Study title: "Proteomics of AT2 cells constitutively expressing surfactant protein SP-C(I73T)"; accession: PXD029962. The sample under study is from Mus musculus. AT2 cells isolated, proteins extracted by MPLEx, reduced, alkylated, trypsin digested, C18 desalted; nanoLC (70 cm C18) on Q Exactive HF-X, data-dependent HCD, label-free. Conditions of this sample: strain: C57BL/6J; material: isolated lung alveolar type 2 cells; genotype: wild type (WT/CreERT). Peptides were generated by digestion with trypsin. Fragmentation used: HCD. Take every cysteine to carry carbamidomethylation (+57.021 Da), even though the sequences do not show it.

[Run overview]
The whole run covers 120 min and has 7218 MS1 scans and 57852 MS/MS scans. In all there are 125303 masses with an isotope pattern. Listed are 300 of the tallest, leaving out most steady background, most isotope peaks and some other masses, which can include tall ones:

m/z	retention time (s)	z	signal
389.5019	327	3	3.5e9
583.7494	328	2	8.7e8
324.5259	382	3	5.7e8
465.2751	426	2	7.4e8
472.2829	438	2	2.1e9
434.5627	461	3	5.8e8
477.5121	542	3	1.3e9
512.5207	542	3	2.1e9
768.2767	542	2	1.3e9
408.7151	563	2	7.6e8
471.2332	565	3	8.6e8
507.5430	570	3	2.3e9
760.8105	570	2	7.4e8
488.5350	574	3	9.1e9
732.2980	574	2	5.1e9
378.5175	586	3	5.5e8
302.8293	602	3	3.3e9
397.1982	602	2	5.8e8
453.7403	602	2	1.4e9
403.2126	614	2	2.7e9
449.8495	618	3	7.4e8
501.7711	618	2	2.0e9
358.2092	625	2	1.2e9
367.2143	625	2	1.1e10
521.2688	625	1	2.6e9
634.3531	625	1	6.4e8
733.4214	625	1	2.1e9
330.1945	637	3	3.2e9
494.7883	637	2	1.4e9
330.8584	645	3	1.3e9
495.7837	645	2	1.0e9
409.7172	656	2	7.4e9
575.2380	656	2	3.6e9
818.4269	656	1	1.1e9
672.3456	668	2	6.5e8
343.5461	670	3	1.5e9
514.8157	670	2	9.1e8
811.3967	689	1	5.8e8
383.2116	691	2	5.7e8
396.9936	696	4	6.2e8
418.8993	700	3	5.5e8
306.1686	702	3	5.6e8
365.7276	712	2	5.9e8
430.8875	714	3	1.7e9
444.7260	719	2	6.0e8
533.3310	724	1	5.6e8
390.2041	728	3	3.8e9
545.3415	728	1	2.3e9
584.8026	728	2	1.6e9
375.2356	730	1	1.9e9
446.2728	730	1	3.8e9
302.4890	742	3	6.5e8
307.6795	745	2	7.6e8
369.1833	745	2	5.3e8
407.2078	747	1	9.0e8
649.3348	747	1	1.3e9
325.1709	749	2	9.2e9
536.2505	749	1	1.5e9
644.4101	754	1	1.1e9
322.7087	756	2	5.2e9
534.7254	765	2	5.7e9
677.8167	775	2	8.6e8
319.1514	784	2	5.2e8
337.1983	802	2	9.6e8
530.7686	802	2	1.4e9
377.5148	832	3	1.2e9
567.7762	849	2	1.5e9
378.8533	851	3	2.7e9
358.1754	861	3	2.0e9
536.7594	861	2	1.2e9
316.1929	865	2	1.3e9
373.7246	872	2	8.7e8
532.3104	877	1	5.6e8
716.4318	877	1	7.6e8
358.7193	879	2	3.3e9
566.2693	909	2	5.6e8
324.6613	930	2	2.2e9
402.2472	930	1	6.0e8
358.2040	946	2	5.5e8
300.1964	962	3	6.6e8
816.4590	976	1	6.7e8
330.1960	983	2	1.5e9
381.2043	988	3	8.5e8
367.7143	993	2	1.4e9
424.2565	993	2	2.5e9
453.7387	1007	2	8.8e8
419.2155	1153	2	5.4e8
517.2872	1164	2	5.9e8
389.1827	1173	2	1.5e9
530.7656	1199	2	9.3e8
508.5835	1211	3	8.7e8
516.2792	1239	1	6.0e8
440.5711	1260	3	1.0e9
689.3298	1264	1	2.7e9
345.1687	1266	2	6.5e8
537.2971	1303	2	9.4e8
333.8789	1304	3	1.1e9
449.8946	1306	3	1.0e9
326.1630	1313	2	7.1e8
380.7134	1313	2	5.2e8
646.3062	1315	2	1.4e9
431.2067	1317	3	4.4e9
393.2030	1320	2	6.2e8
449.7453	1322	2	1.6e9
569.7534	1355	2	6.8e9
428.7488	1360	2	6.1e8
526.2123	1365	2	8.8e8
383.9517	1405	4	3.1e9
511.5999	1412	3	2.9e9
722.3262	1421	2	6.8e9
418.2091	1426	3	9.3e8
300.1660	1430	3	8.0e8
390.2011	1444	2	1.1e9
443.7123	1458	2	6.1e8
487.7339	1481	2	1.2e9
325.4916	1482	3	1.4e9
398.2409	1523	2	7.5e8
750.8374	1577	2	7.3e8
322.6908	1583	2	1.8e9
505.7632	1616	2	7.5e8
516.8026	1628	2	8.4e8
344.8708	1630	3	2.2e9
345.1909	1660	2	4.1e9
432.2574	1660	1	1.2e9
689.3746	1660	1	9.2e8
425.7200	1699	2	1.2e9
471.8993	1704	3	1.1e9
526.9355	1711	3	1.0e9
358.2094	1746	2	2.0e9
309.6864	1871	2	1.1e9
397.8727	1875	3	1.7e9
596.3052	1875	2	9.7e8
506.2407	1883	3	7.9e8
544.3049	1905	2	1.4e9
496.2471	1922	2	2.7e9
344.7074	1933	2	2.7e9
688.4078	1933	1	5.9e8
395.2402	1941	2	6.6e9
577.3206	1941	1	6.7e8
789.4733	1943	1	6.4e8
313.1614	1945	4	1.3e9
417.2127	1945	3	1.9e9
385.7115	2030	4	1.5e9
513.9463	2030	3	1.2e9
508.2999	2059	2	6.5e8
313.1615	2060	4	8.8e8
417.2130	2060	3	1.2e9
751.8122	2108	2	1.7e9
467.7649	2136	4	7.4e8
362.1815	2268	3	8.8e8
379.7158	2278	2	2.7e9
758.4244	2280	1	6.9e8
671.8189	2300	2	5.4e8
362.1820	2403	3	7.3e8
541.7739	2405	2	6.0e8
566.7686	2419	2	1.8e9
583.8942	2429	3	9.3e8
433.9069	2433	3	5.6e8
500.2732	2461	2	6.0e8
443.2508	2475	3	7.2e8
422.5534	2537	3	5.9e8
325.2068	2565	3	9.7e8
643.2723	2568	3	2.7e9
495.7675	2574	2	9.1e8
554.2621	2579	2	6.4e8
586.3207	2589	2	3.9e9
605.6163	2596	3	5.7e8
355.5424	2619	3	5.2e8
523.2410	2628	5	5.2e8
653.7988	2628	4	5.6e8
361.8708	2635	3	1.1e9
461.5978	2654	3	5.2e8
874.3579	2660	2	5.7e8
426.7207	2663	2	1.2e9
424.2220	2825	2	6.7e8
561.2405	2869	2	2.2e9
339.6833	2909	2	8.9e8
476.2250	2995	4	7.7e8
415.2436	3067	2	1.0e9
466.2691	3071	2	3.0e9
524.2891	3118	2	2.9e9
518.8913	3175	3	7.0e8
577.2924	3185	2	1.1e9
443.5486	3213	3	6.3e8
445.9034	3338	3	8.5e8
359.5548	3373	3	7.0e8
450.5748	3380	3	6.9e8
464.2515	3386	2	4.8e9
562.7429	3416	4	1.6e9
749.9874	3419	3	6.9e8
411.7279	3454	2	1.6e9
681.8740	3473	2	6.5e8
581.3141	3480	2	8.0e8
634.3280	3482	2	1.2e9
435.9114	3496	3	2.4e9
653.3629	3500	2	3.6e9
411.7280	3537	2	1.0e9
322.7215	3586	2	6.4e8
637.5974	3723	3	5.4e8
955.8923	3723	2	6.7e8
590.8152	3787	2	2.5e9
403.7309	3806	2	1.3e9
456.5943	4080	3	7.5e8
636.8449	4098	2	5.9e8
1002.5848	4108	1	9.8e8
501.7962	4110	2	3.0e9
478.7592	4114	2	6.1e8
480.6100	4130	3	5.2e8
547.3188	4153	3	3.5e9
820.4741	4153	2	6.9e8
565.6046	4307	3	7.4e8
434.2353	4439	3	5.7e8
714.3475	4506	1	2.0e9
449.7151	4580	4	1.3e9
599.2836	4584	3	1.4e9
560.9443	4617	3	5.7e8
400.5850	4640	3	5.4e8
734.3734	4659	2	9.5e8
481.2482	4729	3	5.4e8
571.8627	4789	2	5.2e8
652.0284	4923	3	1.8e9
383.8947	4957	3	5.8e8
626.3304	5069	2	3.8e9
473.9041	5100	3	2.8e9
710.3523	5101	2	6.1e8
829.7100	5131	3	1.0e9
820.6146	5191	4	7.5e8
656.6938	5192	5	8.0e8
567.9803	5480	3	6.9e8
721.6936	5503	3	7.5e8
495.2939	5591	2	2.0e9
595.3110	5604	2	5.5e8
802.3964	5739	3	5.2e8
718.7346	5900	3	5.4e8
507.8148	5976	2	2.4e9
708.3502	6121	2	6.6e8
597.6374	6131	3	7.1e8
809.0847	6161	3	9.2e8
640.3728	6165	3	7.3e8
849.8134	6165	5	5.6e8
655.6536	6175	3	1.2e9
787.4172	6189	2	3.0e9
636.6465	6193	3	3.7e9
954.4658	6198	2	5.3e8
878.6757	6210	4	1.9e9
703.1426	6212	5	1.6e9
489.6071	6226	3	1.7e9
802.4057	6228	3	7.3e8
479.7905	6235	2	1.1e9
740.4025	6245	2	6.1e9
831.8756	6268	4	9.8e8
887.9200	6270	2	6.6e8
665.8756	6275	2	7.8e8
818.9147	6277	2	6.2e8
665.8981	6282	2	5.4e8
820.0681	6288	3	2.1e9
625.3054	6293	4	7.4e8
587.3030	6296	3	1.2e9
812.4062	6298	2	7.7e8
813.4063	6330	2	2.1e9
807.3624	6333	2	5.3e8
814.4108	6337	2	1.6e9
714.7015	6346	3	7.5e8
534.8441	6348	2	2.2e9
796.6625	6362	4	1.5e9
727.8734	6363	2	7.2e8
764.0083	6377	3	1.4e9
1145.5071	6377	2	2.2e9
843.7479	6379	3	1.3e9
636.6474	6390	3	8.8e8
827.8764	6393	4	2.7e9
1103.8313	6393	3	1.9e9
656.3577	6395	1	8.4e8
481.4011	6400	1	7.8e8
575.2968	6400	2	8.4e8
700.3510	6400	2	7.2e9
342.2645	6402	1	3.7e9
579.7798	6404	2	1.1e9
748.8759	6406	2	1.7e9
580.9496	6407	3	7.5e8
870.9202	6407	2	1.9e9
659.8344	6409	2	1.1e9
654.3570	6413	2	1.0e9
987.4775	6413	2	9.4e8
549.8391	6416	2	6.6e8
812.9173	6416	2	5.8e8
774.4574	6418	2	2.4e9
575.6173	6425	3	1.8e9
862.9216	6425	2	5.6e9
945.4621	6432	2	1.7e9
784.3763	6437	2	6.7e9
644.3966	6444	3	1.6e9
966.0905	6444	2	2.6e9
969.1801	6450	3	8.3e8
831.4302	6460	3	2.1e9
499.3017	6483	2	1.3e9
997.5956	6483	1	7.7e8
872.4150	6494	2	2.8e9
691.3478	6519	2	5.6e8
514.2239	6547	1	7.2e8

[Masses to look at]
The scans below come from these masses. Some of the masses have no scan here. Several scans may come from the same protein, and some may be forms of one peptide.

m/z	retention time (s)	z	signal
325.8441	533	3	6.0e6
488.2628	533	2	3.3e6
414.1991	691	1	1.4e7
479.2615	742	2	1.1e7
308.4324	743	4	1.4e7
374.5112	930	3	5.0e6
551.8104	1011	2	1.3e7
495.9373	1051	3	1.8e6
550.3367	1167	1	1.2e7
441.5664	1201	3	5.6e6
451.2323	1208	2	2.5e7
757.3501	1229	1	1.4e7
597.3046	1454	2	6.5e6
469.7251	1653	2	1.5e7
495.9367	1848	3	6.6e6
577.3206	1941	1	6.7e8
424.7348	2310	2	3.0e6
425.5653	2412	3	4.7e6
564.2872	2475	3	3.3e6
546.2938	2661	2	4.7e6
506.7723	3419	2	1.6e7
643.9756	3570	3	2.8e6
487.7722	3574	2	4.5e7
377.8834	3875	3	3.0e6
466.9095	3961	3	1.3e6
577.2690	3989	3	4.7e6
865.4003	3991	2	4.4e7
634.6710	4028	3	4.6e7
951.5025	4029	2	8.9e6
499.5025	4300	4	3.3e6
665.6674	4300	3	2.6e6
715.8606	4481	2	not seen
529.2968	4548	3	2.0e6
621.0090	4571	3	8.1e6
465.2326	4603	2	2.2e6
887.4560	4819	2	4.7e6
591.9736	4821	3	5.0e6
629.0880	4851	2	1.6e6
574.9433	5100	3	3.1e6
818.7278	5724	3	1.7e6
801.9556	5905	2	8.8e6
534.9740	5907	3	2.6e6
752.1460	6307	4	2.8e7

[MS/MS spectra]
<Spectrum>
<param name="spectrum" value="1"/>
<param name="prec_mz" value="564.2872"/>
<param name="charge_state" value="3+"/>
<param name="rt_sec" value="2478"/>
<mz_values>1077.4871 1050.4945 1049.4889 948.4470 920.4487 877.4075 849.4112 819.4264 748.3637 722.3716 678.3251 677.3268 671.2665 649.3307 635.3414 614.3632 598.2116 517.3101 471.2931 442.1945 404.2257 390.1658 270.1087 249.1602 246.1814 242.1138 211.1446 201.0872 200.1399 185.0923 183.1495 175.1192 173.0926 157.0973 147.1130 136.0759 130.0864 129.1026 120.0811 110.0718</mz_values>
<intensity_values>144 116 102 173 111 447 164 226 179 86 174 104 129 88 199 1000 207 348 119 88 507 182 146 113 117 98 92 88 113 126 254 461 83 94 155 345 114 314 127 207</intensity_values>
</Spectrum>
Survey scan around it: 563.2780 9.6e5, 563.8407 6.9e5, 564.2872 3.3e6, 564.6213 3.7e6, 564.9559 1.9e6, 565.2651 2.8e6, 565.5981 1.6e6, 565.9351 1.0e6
Top hit: YLRDEAEAEPLGTAR (almost certain, 99%)
From: Polyprenol dehydrogenase (Dhrsx, Q8VBZ0)
Fragment matches: immonium Y 136.08, int TA 173.09, y1+ 175.12, int PL-CO 183.15, int EA 201.09, int PL 211.14, a2+ 249.16, y4+ 404.23, y5+ 517.31, y6+ 614.36, a5+ 649.33, b5+ 677.33, b6+ 748.36, a7+ 849.41, b7+ 877.41, a8+ 920.45, b8+ 948.45, a9+ 1049.49, a9+ 13C 1050.49, b9+ 1077.49

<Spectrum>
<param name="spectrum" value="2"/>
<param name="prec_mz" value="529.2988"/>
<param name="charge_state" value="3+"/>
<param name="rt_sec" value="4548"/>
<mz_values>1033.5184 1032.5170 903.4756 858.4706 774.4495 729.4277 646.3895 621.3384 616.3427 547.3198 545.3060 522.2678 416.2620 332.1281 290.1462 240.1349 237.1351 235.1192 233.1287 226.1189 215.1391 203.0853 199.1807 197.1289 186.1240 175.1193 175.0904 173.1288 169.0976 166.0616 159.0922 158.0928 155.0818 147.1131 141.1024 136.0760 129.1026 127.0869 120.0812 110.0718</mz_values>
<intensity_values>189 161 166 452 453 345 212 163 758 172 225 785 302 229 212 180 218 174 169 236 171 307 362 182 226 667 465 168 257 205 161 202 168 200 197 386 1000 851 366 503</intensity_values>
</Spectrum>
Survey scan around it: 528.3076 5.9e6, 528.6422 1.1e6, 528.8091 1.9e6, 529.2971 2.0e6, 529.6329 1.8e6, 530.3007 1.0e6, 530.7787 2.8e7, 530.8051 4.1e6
Top hit: LQNVAITGPAVPYSR (about even, 60%)
From: E3 ubiquitin-protein ligase NEDD4 (Nedd4, P46935), if the peptide is right
Fragment matches: immonium Y 136.08, y1-NH3+ 158.09, y1+ 175.12, y4+ 522.27, y5+ 621.34

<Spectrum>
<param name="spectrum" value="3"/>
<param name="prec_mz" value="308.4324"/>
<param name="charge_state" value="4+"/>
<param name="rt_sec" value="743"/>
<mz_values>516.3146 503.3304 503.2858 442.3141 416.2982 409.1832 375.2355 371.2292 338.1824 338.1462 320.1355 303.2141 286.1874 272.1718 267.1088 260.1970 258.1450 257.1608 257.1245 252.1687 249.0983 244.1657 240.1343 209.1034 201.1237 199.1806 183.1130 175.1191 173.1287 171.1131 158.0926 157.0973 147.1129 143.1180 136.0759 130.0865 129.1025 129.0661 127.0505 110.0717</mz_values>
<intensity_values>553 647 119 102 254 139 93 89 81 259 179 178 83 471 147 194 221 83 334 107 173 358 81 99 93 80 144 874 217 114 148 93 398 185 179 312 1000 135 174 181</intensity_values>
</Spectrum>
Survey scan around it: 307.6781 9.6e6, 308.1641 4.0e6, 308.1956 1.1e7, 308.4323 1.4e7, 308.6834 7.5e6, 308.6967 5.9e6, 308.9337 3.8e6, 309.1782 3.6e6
Top hit: KVTVGKDDIQK (about even, 60%)
From: Myosin-11 (Myh11, O08638), if the peptide is right
Fragment matches: y1-H2O+ 129.10, y1-NH3+ 130.09, y1+ 147.11, y2-H2O+ 257.16, y2-NH3+ 258.15, y3-NH3+ 371.23, y4+ 503.29

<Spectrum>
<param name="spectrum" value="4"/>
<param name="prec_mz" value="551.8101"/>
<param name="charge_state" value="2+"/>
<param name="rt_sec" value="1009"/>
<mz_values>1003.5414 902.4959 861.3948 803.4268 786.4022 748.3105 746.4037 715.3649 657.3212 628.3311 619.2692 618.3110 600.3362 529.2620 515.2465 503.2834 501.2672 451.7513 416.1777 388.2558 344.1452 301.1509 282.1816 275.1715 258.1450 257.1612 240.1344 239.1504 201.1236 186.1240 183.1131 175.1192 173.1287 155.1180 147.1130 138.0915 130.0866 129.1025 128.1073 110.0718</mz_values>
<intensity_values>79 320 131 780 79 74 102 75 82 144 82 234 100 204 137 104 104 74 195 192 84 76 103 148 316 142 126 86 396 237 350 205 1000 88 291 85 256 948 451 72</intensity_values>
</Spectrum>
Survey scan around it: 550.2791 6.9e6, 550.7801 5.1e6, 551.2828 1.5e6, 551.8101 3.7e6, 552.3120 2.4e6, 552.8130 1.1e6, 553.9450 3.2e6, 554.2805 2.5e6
Top hit: VTVGKDDIQK (almost certain, 99%)
From: Myosin-11 (Myh11, O08638)
Fragment matches: y1-H2O+ 129.10, y1-NH3+ 130.09, y1+ 147.11, a2+ 173.13, b2-H2O+ 183.11, int GK 186.12, b2+ 201.12, y2-H2O+ 257.16, y2-NH3+ 258.15, y2+ 275.17, b3-H2O+ 282.18, int GKD 301.15, int DDI 344.15, y3+ 388.26, int GKDD 416.18, y8++ 451.75, y4+ 503.28, b6+ 600.34, y5+ 618.31, b7+ 715.36, y6+ 746.40, y7-NH3+ 786.40, y7+ 803.43, y8+ 902.50, y9+ 1003.54

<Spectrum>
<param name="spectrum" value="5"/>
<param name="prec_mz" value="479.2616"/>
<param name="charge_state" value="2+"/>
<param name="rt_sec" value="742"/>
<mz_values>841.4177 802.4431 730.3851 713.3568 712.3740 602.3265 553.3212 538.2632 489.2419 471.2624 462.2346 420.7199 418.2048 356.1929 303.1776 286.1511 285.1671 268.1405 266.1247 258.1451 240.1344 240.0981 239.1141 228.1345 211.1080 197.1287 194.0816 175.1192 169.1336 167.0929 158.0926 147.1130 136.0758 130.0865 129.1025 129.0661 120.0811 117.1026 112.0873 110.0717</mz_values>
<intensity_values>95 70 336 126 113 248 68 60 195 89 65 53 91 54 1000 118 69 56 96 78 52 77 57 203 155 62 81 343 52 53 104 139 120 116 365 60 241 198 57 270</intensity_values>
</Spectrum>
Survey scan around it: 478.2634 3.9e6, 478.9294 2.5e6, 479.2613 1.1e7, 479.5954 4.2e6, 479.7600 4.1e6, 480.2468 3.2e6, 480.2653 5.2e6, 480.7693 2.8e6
Top hit: VQQLADQR (almost certain, 99%)
From: UDP-N-acetylhexosamine pyrophosphorylase-like protein 1 (Uap1l1, Q3TW96)
Fragment matches: immonium R-NH3 112.09, y1-NH3+ 158.09, y1+ 175.12, b2-NH3+ 211.11, b2+ 228.13, y2-H2O+ 285.17, y2-NH3+ 286.15, y2+ 303.18, b3+ 356.19, y3+ 418.20, y7-H2O++ 420.72, y4+ 489.24, y5+ 602.33, y6-H2O+ 712.37, y6-NH3+ 713.36, y6+ 730.39, y7-NH3+ 841.42

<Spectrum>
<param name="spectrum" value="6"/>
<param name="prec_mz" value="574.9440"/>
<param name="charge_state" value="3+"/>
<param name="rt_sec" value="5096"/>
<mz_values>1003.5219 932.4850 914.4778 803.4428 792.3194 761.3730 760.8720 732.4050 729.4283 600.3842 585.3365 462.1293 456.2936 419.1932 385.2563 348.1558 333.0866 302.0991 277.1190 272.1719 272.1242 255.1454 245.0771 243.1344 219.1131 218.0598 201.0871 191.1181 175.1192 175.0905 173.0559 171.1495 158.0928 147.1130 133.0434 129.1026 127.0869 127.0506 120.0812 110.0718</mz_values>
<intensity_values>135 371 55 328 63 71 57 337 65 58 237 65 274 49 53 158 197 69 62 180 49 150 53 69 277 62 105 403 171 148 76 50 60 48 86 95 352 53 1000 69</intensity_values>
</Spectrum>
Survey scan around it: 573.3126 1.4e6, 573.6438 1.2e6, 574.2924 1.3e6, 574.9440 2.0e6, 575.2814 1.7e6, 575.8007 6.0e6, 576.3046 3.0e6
Top hit: AMDEERFDEAIQLR (highly likely, 90%)
From: ATP-dependent 6-phosphofructokinase, liver type (Pfkl, P12382)
Fragment matches: immonium F 120.08, y1-NH3+ 158.09, a2+ 175.09, y1+ 175.12, y5+ 600.38, y6+ 729.43, y12++ 760.87, y12++ 13C 761.37

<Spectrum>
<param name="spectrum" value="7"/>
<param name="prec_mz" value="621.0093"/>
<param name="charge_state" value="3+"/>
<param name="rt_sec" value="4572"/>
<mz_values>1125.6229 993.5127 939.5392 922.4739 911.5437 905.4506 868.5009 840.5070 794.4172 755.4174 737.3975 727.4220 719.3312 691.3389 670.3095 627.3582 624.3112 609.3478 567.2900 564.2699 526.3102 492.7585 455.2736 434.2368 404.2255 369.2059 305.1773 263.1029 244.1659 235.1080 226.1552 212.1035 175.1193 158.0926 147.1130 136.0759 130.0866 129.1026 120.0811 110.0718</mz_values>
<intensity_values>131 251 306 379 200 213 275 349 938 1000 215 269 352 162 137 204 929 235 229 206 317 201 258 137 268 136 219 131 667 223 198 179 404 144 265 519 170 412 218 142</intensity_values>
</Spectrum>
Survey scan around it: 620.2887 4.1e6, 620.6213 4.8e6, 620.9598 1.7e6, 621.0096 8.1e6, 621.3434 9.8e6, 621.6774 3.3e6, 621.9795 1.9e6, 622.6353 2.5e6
Top hit: RGLQATQLAQGLGYTGAR (almost certain, 99%)
From: Thiosulfate sulfurtransferase (rhodanese)-like domain containing 1 (Tstd1, E9PY03)
Fragment matches: immonium Y 136.08, y1-NH3+ 158.09, y1+ 175.12, b6-H2O++ 305.18, y4+ 404.23, b4+ 455.27, b5+ 526.31, y5+ 567.29, b6-H2O+ 609.35, y6+ 624.31, b6+ 627.36, a7+ 727.42, y7+ 737.40, b7+ 755.42, y8+ 794.42, a8+ 840.51, b8+ 868.50, y9-NH3+ 905.45, a9+ 911.54, y9+ 922.47, b9+ 939.54, y10+ 993.51

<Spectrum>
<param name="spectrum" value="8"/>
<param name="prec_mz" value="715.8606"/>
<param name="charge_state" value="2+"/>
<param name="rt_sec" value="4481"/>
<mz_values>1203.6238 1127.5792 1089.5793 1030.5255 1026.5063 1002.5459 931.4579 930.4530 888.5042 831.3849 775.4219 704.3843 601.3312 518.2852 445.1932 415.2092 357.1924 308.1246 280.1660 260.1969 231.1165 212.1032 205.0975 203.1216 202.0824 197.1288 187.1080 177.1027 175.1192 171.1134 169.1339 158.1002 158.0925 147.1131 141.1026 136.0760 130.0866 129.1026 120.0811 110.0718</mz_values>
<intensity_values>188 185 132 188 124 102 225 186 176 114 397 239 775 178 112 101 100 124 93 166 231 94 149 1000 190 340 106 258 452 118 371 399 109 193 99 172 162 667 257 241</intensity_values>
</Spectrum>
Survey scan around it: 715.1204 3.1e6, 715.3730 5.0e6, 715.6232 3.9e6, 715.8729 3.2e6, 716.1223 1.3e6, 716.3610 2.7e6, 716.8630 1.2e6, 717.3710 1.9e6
Top hit: unassigned

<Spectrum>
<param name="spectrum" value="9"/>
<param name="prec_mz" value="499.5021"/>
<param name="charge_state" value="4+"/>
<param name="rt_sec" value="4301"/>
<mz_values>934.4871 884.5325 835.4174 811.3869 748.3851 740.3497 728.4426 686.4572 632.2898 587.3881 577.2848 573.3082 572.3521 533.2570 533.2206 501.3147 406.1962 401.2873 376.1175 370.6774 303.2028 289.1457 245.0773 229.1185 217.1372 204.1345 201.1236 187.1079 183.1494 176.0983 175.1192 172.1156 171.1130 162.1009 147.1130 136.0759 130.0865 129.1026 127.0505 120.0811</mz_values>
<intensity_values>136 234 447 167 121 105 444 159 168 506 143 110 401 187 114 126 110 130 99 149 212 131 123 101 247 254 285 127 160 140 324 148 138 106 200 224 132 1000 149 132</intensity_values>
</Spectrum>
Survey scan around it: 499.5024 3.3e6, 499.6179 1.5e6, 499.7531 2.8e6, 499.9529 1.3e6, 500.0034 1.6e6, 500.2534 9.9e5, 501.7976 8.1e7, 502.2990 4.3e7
Top hit: MLKAEMEDLVSSKDDVGK (highly likely, 90%)
From: Myosin-11 (Myh11, O08638)
Fragment matches: y1-H2O+ 129.10, y1-NH3+ 130.09, y1+ 147.11, y2-NH3+ 187.11, y2+ 204.13, a2+ 217.14, y3+ 303.20, int MED 376.12, y5+ 533.26, b5+ 573.31, y7+ 748.39, y8+ 835.42, y9+ 934.49
Probable second peptide in the scan: IGVGVAVLNR (2+, m/z 499.31): b2+ 171.11, y1+ 175.12, y4+ 501.31, y5+ 572.35, y7+ 728.44, y9+ 884.53

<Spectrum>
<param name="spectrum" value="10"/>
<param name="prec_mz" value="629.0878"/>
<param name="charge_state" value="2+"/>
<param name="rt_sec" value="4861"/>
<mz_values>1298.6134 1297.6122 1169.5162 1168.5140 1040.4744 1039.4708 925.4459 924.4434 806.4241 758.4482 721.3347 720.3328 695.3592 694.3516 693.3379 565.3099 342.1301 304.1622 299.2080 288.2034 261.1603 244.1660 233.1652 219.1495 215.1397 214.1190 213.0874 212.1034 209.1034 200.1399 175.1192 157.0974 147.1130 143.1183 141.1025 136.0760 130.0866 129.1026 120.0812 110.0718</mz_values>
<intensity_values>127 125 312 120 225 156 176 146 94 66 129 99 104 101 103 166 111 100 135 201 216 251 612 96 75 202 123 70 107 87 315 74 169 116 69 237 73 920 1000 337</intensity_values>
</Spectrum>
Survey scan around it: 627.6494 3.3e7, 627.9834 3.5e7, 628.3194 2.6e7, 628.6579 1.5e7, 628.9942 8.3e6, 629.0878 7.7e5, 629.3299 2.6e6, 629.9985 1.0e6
Top hit: unidentified

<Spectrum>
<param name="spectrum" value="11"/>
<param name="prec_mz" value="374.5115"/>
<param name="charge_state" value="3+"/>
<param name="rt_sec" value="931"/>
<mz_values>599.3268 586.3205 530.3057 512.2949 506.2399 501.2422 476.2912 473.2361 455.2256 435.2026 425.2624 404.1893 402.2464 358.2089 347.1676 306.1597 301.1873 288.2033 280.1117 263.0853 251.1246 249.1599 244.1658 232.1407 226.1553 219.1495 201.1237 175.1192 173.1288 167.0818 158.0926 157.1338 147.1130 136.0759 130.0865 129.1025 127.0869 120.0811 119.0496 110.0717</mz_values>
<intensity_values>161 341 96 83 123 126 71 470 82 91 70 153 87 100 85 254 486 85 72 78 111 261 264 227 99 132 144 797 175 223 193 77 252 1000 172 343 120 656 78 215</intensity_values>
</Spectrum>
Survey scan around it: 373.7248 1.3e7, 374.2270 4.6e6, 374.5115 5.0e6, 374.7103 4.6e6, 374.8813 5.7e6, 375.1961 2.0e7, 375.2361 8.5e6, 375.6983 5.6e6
Top hit: CFSQSSHLR (almost certain, 99%)
From: Zinc finger protein 22 (Znf22, Q9ERU3)
Fragment matches: immonium H 110.07, immonium F 120.08, y1-NH3+ 158.09, y1+ 175.12, a2+ 280.11, y2+ 288.20, y3+ 425.26, y4+ 512.29, y5+ 599.33

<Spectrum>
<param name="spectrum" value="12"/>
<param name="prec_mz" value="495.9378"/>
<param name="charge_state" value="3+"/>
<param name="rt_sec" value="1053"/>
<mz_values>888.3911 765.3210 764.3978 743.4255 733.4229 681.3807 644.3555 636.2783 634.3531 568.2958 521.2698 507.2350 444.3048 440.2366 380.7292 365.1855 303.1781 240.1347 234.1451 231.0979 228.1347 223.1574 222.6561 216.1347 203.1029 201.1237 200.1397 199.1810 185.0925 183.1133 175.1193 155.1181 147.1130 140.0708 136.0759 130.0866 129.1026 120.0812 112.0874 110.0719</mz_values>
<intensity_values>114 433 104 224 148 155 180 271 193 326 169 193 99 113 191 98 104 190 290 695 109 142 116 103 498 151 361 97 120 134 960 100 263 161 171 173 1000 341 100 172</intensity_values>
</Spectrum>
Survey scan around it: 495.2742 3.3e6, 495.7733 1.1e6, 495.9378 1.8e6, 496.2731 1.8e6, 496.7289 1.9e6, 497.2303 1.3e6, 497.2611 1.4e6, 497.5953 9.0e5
Top hit: FKQSSNLIQHQR (highly likely, 90%)
From: Zinc finger protein 22 (Znf22, Q9ERU3)
Fragment matches: immonium H 110.07, immonium R-NH3 112.09, immonium F 120.08, y1+ 175.12, y2+ 303.18, y3+ 440.24, y4+ 568.30, y5+ 681.38

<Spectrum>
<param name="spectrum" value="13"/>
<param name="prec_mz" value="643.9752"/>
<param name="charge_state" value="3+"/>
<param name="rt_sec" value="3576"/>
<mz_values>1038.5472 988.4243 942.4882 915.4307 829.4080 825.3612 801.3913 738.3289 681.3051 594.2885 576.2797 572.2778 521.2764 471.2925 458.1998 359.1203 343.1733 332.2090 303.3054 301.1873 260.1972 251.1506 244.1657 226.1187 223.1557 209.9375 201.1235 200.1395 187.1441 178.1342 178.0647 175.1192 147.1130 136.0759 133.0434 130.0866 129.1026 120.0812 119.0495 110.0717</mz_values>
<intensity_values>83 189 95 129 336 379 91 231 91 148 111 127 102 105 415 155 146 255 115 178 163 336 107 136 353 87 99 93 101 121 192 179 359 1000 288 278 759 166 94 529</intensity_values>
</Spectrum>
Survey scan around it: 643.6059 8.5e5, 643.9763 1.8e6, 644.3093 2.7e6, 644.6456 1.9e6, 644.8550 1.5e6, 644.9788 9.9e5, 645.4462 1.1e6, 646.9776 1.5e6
Top hit: AKASLN[+0.9840]GADIYSGCCTLK (highly likely, 90%)
From: Heterogeneous nuclear ribonucleoprotein L (Hnrnpl, Q8R081)
Fragment matches: y1-H2O+ 129.10, y1-NH3+ 130.09, immonium C(cam) 133.04, immonium Y 136.08, y1+ 147.11, b2+ 200.14, y2+ 260.20, int N[+0.9840]GAD 359.12, b5+ 471.29, y4+ 521.28, y5+ 681.31, y6+ 738.33, y7+ 825.36, b9+ 829.41, b10+ 942.49, y8+ 988.42

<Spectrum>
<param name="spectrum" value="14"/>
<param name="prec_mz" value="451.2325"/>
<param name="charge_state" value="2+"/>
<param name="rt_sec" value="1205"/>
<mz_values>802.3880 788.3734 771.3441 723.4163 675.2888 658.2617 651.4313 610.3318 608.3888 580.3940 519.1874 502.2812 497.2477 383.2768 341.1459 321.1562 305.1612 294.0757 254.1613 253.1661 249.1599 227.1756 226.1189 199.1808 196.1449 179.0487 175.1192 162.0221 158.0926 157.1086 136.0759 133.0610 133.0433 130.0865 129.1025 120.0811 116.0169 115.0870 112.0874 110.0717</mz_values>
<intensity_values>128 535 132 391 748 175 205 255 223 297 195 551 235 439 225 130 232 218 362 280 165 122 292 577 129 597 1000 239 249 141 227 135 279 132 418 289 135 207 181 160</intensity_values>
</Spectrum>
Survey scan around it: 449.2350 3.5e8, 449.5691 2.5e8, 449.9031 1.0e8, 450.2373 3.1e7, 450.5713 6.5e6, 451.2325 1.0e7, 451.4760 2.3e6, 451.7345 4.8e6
Top hit: LLRPQDC (almost certain, 99%)
From: UDP-N-acetylhexosamine pyrophosphorylase-like protein 1 (Uap1l1, Q3TW96)
Fragment matches: immonium R-NH3 112.09, immonium C(cam) 133.04, y1+ 179.05, a2+ 199.18, b2+ 227.18, y2+ 294.08, int PQD 341.15, b3+ 383.28, int RPQD 497.25, y4+ 519.19, a5+ 580.39, b5+ 608.39, y5-NH3+ 658.26, y5+ 675.29, b6+ 723.42, y6-NH3+ 771.34, y6+ 788.37

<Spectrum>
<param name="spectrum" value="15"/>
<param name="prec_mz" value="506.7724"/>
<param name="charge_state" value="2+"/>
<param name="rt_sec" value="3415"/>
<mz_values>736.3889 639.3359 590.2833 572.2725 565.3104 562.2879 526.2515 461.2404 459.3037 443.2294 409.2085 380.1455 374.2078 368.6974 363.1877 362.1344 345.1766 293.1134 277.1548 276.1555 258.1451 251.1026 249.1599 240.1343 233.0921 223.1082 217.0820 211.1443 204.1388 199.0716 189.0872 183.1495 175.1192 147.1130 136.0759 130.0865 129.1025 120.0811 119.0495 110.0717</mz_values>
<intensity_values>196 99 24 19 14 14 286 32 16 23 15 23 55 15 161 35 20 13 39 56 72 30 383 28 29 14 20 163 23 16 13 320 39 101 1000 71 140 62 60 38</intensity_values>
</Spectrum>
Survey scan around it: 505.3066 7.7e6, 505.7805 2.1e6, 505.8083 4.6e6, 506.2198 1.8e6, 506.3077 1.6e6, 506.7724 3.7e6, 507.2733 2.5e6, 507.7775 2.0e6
Top hit: YLPIYSEK (almost certain, 99%)
From: Myosin-11 (Myh11, O08638)
Fragment matches: y1-H2O+ 129.10, y1-NH3+ 130.09, immonium Y 136.08, y1+ 147.11, int LP-CO 183.15, int SE-CO 189.09, int SE-H2O 199.07, int LP 211.14, int SE 217.08, int YS-CO 223.11, int YS-H2O 233.09, a2+ 249.16, int YS 251.10, y2-H2O+ 258.15, y2+ 276.16, b2+ 277.15, y3-H2O+ 345.18, int YSE-H2O 362.13, y3+ 363.19, y6++ 368.70, b3+ 374.21, int YSE 380.15, int PIYS 461.24, y4+ 526.25, int PIYSE 590.28, y5+ 639.34, y6+ 736.39

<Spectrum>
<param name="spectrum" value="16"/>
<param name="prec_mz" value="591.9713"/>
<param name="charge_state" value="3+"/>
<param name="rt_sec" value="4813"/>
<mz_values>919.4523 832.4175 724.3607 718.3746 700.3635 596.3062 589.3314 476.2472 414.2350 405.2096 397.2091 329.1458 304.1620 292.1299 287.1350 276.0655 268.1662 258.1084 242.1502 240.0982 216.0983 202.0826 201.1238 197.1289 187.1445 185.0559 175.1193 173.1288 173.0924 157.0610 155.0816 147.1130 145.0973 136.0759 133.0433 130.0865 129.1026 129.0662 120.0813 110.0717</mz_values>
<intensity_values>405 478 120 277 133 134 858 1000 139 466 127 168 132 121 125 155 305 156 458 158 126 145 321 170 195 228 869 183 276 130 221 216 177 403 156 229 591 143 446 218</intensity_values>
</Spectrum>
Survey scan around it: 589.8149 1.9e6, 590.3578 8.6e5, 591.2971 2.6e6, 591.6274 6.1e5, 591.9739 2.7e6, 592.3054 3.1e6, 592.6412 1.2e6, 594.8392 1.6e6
Top hit: ATLQAEQLSNELATER (almost certain, 99%)
From: Myosin-11 (Myh11, O08638)
Fragment matches: a2+ 145.10, b2-H2O+ 155.08, b2+ 173.09, int LS-CO 173.13, y1+ 175.12, int LS 201.12, int SN 202.08, int EQ-H2O 240.10, int LQ 242.15, int EQ 258.11, b3-H2O+ 268.17, y2-NH3+ 287.14, y2+ 304.16, int QAE 329.15, b4-NH3+ 397.21, y3+ 405.21, b4+ 414.24, y4+ 476.25, y5+ 589.33, b6-H2O+ 596.31, y6-H2O+ 700.36, y6+ 718.37, b7-H2O+ 724.36, y7+ 832.42, y8+ 919.45

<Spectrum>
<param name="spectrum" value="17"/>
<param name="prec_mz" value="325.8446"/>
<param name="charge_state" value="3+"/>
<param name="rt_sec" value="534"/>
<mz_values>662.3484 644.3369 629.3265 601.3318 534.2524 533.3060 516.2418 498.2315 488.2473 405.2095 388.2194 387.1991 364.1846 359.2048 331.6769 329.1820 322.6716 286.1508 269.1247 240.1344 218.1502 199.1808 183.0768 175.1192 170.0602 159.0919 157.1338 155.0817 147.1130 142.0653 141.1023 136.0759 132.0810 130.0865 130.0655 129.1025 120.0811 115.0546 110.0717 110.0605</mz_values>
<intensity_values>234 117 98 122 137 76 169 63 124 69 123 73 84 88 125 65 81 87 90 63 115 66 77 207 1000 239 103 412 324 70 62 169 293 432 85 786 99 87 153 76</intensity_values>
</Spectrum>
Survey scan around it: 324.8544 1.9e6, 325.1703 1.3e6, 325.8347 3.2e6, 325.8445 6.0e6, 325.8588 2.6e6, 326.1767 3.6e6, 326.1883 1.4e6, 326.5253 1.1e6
Top hit: EALERTEK (highly likely, 90%)
From: Alpha-actinin-1 (Actn1, Q7TPR4) (or a close relative)
Fragment matches: y1-H2O+ 129.10, y1-NH3+ 130.09, y1+ 147.11, b2-H2O+ 183.08, y5-H2O++ 322.67, y5++ 331.68, int ERT 387.20, y6++ 388.22, int ERTE 516.24, y4+ 533.31, y5-H2O+ 644.34, y5+ 662.35

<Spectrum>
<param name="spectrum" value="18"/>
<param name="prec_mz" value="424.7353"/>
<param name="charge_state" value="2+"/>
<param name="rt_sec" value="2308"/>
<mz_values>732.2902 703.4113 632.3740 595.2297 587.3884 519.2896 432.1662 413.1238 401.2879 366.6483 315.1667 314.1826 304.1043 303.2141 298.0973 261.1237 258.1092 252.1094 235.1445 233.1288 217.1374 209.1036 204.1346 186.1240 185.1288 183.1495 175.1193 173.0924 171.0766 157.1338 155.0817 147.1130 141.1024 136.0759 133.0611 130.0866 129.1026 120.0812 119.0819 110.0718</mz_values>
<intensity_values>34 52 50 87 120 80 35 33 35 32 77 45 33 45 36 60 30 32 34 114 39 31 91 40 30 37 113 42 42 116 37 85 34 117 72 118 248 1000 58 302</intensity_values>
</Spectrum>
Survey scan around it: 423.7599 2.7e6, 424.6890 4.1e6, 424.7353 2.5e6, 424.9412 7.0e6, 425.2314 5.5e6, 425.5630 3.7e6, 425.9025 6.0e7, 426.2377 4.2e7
Top hit: TCSVLLR (about even, 40%); alternatively ESKSNKR (less likely, 10%)
Different peptides fit this precursor.
From: Coiled-coil domain-containing protein 138 (Ccdc138, Q0VF22), if the peptide is right
Fragment matches (best match): y1+ 175.12, y3+ 401.29, y5+ 587.39

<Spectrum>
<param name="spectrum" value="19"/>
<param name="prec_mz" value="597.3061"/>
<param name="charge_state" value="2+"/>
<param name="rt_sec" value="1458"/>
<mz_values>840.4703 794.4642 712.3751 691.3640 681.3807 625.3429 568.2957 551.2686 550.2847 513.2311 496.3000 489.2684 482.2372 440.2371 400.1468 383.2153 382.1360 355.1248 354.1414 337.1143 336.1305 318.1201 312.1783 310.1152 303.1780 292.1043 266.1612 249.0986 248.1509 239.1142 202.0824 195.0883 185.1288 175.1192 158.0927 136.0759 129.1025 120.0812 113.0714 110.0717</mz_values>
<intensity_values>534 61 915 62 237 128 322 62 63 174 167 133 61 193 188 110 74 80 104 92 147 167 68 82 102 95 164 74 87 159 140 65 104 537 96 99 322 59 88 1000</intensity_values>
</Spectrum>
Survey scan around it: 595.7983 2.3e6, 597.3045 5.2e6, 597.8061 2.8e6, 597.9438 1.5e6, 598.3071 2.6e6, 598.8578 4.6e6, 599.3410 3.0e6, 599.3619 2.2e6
Top hit: DTHKSEIAHR (highly likely, 90%)
From: Albumin (ALB, P02769, Bos taurus), a common contaminant
Fragment matches: immonium H 110.07, y1-NH3+ 158.09, y1+ 175.12, int IA 185.13, int TH 239.11, int HK 266.16, y2+ 312.18, b3-H2O+ 336.13, b3+ 354.14, y3+ 383.22, b4+ 482.24, y8++ 489.27, y4+ 496.30, y5+ 625.34, y6+ 712.38, y7+ 840.47

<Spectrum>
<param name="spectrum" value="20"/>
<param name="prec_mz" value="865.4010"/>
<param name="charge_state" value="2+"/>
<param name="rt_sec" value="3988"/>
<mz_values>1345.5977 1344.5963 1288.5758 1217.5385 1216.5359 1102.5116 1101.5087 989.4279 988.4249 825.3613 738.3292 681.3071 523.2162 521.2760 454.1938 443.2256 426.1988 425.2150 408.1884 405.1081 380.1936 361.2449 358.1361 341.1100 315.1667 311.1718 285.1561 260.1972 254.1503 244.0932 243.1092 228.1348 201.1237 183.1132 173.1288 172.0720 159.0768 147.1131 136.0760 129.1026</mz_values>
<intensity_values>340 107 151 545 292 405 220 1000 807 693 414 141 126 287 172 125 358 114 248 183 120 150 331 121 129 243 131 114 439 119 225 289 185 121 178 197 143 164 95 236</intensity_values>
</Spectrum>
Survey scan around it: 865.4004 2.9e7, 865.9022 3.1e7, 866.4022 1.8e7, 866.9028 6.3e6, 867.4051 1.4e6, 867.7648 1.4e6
Compared with scan 13, the neutral mass is about 200.12 Da lighter. Shared peaks include scan 13's y1+, y2+, y4+, y5+, y6+, y7+ and y8+.
Top hit: ASLNGADIYSGCCTLK (almost certain, 99%)
From: Heterogeneous nuclear ribonucleoprotein L (Hnrnpl, Q8R081)
Fragment matches: y1-H2O+ 129.10, immonium Y 136.08, y1+ 147.11, b2+ 159.08, int NG 172.07, int SL-CO 173.13, int SL-H2O 183.11, int SL 201.12, int LN 228.13, int NGA 243.11, int GAD 244.09, b3-H2O+ 254.15, y2+ 260.20, int LNG 285.16, int SLN 315.17, int NGAD 358.14, y3+ 361.24, b5-H2O+ 425.22, b5-NH3+ 426.20, b5+ 443.23, y4+ 521.28, y5+ 681.31, y6+ 738.33, y7+ 825.36, y8+ 988.42, y8+ 13C 989.43, y9+ 1101.51, y10+ 1216.54, y12+ 1344.60

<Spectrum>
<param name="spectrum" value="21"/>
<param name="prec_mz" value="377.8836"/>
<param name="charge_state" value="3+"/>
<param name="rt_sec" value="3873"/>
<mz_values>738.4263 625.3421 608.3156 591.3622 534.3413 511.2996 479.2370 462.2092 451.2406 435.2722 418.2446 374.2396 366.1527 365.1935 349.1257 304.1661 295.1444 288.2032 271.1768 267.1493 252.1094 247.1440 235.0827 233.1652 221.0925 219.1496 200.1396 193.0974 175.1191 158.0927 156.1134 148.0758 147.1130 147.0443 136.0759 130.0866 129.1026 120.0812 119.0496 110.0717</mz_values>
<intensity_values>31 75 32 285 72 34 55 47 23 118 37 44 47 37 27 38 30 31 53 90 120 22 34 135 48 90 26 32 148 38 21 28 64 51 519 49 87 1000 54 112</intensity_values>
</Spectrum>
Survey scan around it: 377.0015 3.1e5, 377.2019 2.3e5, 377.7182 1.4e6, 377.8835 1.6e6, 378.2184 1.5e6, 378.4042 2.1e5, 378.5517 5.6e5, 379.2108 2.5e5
Top hit: VFFINHNIK (almost certain, 99%)
From: E3 ubiquitin-protein ligase NEDD4 (Nedd4, P46935)
Fragment matches: immonium H 110.07, immonium F 120.08, y1-H2O+ 129.10, y1-NH3+ 130.09, y1+ 147.11, a2+ 219.15, b2+ 247.14, int INH 365.19, int NHN 366.15, y3+ 374.24, int INHN 479.24, y4+ 511.30, y5-NH3+ 608.32, y5+ 625.34, y6+ 738.43

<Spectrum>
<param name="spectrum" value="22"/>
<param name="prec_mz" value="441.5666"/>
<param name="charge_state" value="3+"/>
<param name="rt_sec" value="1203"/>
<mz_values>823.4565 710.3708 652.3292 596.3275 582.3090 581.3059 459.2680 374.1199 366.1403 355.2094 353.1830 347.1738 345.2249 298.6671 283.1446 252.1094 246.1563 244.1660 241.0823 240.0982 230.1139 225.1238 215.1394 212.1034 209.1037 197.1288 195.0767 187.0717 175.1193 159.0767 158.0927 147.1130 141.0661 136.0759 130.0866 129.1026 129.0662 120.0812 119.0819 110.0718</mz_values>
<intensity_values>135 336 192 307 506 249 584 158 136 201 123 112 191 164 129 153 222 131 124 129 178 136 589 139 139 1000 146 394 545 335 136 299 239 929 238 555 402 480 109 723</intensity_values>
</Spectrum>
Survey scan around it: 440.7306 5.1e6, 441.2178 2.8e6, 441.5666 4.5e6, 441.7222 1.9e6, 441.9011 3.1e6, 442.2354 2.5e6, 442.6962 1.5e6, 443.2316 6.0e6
Top hit: EIQEINHNVAR (almost certain, 99%)
From: Tektin-1 (Tekt1, Q9DAJ2)
Fragment matches: immonium H 110.07, y1-NH3+ 158.09, y1+ 175.12, a2+ 215.14, b2-H2O+ 225.12, y2+ 246.16, y5++ 298.67, y3+ 345.22, y6-NH3++ 347.17, b3-H2O+ 353.18, y4+ 459.27, y5+ 596.33, y6+ 710.37, y7+ 823.46

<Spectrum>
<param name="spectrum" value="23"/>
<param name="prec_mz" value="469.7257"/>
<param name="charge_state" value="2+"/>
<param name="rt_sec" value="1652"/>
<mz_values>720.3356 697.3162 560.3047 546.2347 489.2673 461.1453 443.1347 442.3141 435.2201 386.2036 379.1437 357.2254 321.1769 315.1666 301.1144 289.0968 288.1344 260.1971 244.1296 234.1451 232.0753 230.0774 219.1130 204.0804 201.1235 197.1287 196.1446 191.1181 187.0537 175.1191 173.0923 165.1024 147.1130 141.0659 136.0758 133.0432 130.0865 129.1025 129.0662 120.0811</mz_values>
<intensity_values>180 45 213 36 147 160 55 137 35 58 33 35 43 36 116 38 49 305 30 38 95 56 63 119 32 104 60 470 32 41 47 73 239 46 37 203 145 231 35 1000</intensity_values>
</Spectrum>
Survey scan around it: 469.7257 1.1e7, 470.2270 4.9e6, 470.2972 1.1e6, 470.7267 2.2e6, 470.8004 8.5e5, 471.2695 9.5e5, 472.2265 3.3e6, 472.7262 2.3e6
Top hit: AFCAGGDIK (almost certain, 99%)
From: 3-hydroxyisobutyryl-CoA hydrolase, mitochondrial (Hibch, Q8QZS1)
Fragment matches: immonium F 120.08, int AG 129.07, y1-H2O+ 129.10, y1-NH3+ 130.09, immonium C(cam) 133.04, y1+ 147.11, a2+ 191.12, int CA-CO 204.08, b2+ 219.11, int GGD 230.08, int CA 232.08, y2+ 260.20, int CAG 289.10, int AGGD 301.11, b3+ 379.14, y5+ 489.27, y6+ 560.30, y7+ 720.34

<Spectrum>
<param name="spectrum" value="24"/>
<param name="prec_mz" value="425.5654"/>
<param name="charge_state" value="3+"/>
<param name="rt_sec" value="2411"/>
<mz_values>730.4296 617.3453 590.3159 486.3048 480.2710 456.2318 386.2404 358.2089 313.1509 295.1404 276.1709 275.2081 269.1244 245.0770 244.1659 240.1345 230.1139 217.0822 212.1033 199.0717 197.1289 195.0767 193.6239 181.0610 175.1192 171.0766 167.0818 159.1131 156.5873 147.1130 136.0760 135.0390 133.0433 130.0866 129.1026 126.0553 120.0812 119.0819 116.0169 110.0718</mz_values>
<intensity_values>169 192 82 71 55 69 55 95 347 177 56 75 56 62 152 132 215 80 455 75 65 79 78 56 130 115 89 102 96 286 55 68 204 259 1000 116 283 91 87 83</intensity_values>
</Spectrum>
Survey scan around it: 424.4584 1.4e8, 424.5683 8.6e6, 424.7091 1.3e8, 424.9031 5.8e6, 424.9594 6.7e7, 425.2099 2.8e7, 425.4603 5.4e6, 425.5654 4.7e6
Top hit: ESVTQIMKNPK (almost certain, 99%)
From: Sphingosine-1-phosphate lyase 1 (Sgpl1, Q8R0X7)
Fragment matches: y1-H2O+ 129.10, y1-NH3+ 130.09, y1+ 147.11, b2-H2O+ 199.07, b2+ 217.08, y2+ 244.17, y3+ 358.21, y8++ 480.27, y4+ 486.30, y5+ 617.35, y6+ 730.43

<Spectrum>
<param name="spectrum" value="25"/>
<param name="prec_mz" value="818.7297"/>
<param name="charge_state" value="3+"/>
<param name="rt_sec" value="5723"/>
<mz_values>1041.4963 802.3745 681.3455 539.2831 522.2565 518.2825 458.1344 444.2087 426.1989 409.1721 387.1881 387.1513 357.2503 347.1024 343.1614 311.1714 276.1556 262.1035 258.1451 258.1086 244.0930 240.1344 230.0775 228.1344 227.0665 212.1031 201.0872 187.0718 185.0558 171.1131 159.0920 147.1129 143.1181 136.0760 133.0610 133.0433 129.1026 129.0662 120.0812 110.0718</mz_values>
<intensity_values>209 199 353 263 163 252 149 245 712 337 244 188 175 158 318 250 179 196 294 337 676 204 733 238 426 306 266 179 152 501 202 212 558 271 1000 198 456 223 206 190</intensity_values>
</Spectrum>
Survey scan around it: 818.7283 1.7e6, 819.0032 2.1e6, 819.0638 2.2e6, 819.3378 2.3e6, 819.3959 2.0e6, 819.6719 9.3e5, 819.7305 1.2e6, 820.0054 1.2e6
Top hit: VAGTASGTQHAGDFICTVYLEEK (highly likely, 90%)
From: Arf-GAP with Rho-GAP domain, ANK repeat and PH domain-containing protein 1 (Arap1, Q4LDD4)
Fragment matches: immonium H 110.07, immonium F 120.08, y1-H2O+ 129.10, immonium C(cam) 133.04, immonium Y 136.08, a2+ 143.12, y1+ 147.11, b2+ 171.11, b3+ 228.13, int AGD 244.09, y2-H2O+ 258.15, y2+ 276.16, b4-H2O+ 311.17, y3-H2O+ 387.19, y4+ 518.28, y5+ 681.35, y8+ 1041.50

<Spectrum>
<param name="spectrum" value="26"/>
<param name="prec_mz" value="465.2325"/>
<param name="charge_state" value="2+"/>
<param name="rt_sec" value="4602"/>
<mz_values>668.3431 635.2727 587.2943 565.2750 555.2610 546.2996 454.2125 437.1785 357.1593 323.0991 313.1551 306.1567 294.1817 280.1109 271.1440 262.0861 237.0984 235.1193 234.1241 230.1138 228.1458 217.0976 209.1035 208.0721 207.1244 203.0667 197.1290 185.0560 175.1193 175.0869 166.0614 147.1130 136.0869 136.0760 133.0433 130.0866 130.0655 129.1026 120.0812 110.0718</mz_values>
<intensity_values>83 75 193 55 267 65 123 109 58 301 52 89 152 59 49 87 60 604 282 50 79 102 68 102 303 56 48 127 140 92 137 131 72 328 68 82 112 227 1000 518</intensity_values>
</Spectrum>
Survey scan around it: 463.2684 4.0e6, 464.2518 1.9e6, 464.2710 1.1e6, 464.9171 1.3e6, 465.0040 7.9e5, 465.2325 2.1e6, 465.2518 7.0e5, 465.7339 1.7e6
Top hit: NFITCFK (almost certain, 99%)
From: UPF0598 protein C8orf82 homolog (Q8VE95)
Fragment matches: immonium F 120.08, y1-H2O+ 129.10, y1-NH3+ 130.09, immonium C(cam) 133.04, y1+ 147.11, a2+ 234.12, y2+ 294.18, y3+ 454.21, y4+ 555.26, y5+ 668.34

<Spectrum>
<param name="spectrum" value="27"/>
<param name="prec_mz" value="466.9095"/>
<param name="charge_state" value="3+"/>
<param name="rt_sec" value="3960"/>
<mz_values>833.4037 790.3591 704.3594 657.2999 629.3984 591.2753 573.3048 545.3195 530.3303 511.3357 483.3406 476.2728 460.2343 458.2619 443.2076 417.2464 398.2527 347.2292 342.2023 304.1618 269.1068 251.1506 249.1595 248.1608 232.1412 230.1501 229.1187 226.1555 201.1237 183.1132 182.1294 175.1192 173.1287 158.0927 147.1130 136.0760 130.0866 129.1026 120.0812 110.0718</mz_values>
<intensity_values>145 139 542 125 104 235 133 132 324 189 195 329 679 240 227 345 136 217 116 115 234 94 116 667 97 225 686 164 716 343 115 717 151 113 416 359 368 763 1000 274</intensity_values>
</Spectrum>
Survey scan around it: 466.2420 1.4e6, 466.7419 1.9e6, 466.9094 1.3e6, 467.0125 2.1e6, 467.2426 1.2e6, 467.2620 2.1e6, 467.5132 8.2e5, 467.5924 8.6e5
Top hit: MHTEAAEVLLER (almost certain, 99%)
From: 3-hydroxyisobutyryl-CoA hydrolase, mitochondrial (Hibch, Q8QZS1)
Fragment matches: immonium H 110.07, y1-NH3+ 158.09, y1+ 175.12, b2+ 269.11, y2+ 304.16, y3+ 417.25, y4+ 530.33, y5+ 629.40

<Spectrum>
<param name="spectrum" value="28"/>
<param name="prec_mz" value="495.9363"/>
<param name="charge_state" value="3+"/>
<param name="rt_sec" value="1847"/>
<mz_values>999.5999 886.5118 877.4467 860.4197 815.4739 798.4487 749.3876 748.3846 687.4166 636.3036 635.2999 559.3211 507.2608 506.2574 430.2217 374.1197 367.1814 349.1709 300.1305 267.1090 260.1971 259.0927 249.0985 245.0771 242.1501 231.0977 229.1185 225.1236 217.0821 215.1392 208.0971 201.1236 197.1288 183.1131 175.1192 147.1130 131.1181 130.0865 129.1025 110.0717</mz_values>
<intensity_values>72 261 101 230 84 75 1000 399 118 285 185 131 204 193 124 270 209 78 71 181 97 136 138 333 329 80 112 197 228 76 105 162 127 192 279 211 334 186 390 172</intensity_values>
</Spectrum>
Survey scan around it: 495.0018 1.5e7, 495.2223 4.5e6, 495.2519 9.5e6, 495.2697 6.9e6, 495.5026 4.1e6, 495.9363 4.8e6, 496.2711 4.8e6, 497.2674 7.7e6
Top hit: LDEEIAQKNNALK (almost certain, 99%)
From: Myosin-11 (Myh11, O08638)
Fragment matches: y1-H2O+ 129.10, y1-NH3+ 130.09, y1+ 147.11, a2+ 201.12, b2+ 229.12, y2+ 260.20, y5+ 559.32, y6+ 687.42, y7-NH3+ 798.45, y7+ 815.47, y8+ 886.51, y9+ 999.60

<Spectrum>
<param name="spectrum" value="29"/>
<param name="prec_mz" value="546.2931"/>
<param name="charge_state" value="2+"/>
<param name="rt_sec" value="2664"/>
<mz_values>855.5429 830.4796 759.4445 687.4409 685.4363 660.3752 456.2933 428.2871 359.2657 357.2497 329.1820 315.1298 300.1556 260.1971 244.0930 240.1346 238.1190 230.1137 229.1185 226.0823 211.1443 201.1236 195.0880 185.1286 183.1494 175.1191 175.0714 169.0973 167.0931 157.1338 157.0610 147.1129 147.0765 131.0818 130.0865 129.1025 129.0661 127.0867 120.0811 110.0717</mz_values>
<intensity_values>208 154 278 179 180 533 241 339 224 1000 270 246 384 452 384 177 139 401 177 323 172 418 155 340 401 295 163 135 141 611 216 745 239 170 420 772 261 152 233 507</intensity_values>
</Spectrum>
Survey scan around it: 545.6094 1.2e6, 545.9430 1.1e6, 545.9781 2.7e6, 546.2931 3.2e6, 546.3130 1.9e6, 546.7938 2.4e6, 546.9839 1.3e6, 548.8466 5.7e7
Top hit: SSSAVTMAPIK (almost certain, 99%)
From: Peroxiredoxin-5, mitochondrial (Prdx5, P99029)
Fragment matches: y1-H2O+ 129.10, y1-NH3+ 130.09, a2+ 147.08, y1+ 147.11, b2-H2O+ 157.06, int AP 169.10, b2+ 175.07, int PI-CO 183.15, int VT 201.12, int PI 211.14, b3-H2O+ 244.09, y2+ 260.20, b4-H2O+ 315.13, y3+ 357.25, y4+ 428.29, y6+ 660.38, y7+ 759.44, y8+ 830.48

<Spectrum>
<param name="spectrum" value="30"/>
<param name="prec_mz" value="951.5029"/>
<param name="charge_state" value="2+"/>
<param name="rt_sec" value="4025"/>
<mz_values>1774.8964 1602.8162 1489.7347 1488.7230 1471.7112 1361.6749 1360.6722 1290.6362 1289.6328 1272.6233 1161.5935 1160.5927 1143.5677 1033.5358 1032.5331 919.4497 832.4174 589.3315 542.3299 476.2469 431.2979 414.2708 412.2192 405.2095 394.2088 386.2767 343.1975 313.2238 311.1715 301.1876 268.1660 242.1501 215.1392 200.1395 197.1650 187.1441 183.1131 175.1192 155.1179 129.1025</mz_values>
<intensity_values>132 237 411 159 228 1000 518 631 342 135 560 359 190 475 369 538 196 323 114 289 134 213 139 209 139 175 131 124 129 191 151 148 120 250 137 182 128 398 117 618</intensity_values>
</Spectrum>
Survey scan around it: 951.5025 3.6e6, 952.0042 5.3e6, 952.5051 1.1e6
Relative to scan 16, this peptide measures about 128.10 Da heavier. The peaks in common include that scan's y1+, y3+, y4+, y5+, y7+ and y8+. Shifted by that mass: that scan's b2+ to 301.19 (b3+ here), b4+ to 542.33 (b5+ here).
Top hit: KATLQAEQLSNELATER (almost certain, 99%)
From: Myosin-11 (Myh11, O08638)
Fragment matches: y1+ 175.12, b2-NH3+ 183.11, int TL-CO 187.14, b2+ 200.14, int TL 215.14, int LQ 242.15, b3+ 301.19, int TLQ 343.20, a4+ 386.28, y3+ 405.21, b4+ 414.27, y4+ 476.25, b5+ 542.33, y5+ 589.33, y7+ 832.42, y8+ 919.45, y9+ 1032.53, y9+ 13C 1033.54, y10-NH3+ 1143.57, y10+ 1160.59, y11+ 1289.63, y12+ 1360.67, y13-NH3+ 1471.71, y13+ 1488.72

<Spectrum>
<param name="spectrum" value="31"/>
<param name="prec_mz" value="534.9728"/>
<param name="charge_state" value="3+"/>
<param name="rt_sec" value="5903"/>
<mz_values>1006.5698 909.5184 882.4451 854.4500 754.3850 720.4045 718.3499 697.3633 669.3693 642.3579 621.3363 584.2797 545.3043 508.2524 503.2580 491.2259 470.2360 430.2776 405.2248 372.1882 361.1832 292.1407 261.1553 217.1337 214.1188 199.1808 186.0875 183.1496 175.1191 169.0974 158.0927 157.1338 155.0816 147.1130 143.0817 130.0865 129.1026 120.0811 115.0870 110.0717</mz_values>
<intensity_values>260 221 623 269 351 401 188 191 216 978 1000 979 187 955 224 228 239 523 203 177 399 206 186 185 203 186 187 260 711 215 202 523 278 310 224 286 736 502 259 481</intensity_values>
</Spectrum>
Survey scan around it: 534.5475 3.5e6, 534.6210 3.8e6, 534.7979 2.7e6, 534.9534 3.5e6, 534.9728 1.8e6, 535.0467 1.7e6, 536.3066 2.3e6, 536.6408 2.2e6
Top hit: AAAAGALAPGPLPDLAAR (highly likely, 90%)
From: UDP-N-acetylhexosamine pyrophosphorylase-like protein 1 (Uap1l1, Q3TW96)
Fragment matches: a2+ 115.09, b2+ 143.08, y1-NH3+ 158.09, y1+ 175.12, b3+ 214.12, y4+ 430.28, y5+ 545.30, y6+ 642.36, y9+ 909.52, y10+ 1006.57
Probable second peptide in the scan: RPSENLGQVLFGER (3+, m/z 534.62): y3+ 361.18, b4+ 470.24, y4+ 508.25, b5+ 584.28, y5+ 621.34, b6+ 697.36, y6+ 720.40, b7+ 754.39, b8+ 882.45

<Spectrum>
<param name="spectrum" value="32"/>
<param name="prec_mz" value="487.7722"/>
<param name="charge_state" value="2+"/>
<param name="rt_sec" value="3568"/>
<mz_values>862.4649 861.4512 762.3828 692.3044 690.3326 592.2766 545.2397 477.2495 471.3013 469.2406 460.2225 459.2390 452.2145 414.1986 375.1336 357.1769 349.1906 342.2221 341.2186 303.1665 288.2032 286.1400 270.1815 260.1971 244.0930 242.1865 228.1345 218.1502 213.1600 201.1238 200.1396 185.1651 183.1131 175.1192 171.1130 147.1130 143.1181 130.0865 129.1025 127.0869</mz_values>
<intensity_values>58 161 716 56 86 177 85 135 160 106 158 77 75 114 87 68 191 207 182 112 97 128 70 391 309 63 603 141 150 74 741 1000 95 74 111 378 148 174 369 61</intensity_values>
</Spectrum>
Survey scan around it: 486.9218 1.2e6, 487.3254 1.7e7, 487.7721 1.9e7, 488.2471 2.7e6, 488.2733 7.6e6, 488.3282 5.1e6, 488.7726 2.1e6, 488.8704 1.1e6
Top hit: IVGLDQMAK (almost certain, 99%)
From: Myosin-11 (Myh11, O08638)
Fragment matches: y1-H2O+ 129.10, y1-NH3+ 130.09, int GL-CO 143.12, y1+ 147.11, int GL 171.11, a2+ 185.17, y2-H2O+ 200.14, y2-NH3+ 201.12, b2+ 213.16, y2+ 218.15, a3+ 242.19, int DQ 244.09, b3+ 270.18, int GLD 286.14, y3+ 349.19, int LDQ 357.18, int DQM 375.13, int GLDQ 414.20, y4-H2O+ 459.24, y4-NH3+ 460.22, y4+ 477.25, y5+ 592.28, y7+ 762.38, y8+ 861.45

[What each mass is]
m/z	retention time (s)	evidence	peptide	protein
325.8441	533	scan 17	EALERTEK	Actn1 (or a close relative)
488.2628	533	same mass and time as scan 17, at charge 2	EALERTEK	Actn1 (or a close relative)
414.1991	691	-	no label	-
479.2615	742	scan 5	VQQLADQR	Uap1l1
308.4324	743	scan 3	KVTVGKDDIQK (uncertain)	Myh11, if the peptide is right
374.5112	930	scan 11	CFSQSSHLR	Znf22
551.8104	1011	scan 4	VTVGKDDIQK	Myh11
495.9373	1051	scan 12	FKQSSNLIQHQR	Znf22
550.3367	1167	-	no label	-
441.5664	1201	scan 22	EIQEINHNVAR	Tekt1
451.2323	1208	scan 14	LLRPQDC	Uap1l1
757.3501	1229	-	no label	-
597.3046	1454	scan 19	DTHKSEIAHR	ALB of Bos taurus, a contaminant
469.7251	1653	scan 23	AFCAGGDIK	Hibch
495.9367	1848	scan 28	LDEEIAQKNNALK	Myh11
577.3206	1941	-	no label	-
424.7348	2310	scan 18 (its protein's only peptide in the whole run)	TCSVLLR (only a guess)	Ccdc138, if the peptide is right (rests on one peptide)
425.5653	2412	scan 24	ESVTQIMKNPK	Sgpl1
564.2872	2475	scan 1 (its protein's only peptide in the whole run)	YLRDEAEAEPLGTAR	Dhrsx (rests on one peptide)
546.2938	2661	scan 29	SSSAVTMAPIK	Prdx5
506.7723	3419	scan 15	YLPIYSEK	Myh11
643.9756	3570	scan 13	AKASLN[+0.9840]GADIYSGCCTLK	Hnrnpl
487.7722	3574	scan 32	IVGLDQMAK	Myh11
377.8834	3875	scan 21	VFFINHNIK	Nedd4
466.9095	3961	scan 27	MHTEAAEVLLER	Hibch
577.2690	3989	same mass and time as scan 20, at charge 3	ASLNGADIYSGCCTLK	Hnrnpl
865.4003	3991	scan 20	ASLNGADIYSGCCTLK	Hnrnpl
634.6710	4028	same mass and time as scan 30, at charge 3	KATLQAEQLSNELATER	Myh11
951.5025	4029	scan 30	KATLQAEQLSNELATER	Myh11
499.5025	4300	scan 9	MLKAEMEDLVSSKDDVGK	Myh11
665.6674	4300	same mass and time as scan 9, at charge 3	MLKAEMEDLVSSKDDVGK	Myh11
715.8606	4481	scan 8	no label	-
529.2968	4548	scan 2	LQNVAITGPAVPYSR (uncertain)	Nedd4, if the peptide is right
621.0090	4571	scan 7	RGLQATQLAQGLGYTGAR	Tstd1
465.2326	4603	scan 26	NFITCFK	UPF0598 protein C8orf82 homolog (Q8VE95)
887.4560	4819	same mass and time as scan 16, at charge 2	ATLQAEQLSNELATER	Myh11
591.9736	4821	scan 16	ATLQAEQLSNELATER	Myh11
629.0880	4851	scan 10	no label	-
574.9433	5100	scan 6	AMDEERFDEAIQLR	Pfkl
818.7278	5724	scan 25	VAGTASGTQHAGDFICTVYLEEK	Arap1
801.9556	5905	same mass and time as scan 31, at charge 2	AAAAGALAPGPLPDLAAR	Uap1l1
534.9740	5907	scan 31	AAAAGALAPGPLPDLAAR	Uap1l1
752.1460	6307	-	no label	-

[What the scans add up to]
- Scans 4, 9, 15, 16, 28, 30 and 32: 7 peptides of Myosin-11 (Myh11, O08638). These scans cover residues 69-78, 130-137, 625-633, 1099-1111, 1508-1525 and 1761-1777 of its 1972 residues. Scan 3 may belong here too.
- Scans 5, 14 and 31: 3 peptides of UDP-N-acetylhexosamine pyrophosphorylase-like protein 1 (Uap1l1, Q3TW96). These scans cover residues 53-70, 149-156 and 501-507 of its 507 residues.
- Scans 11 and 12: 2 peptides of Zinc finger protein 22 (Znf22, Q9ERU3). These scans cover residues 120-131 and 175-183 of its 237 residues.
- Scans 13 and 20: 2 peptides of Heterogeneous nuclear ribonucleoprotein L (Hnrnpl, Q8R081). These scans cover residues 244-261 of its 586 residues.
- Scans 23 and 27: 2 peptides of 3-hydroxyisobutyryl-CoA hydrolase, mitochondrial (Hibch, Q8QZS1). These scans cover residues 30-41 and 92-100 of its 385 residues.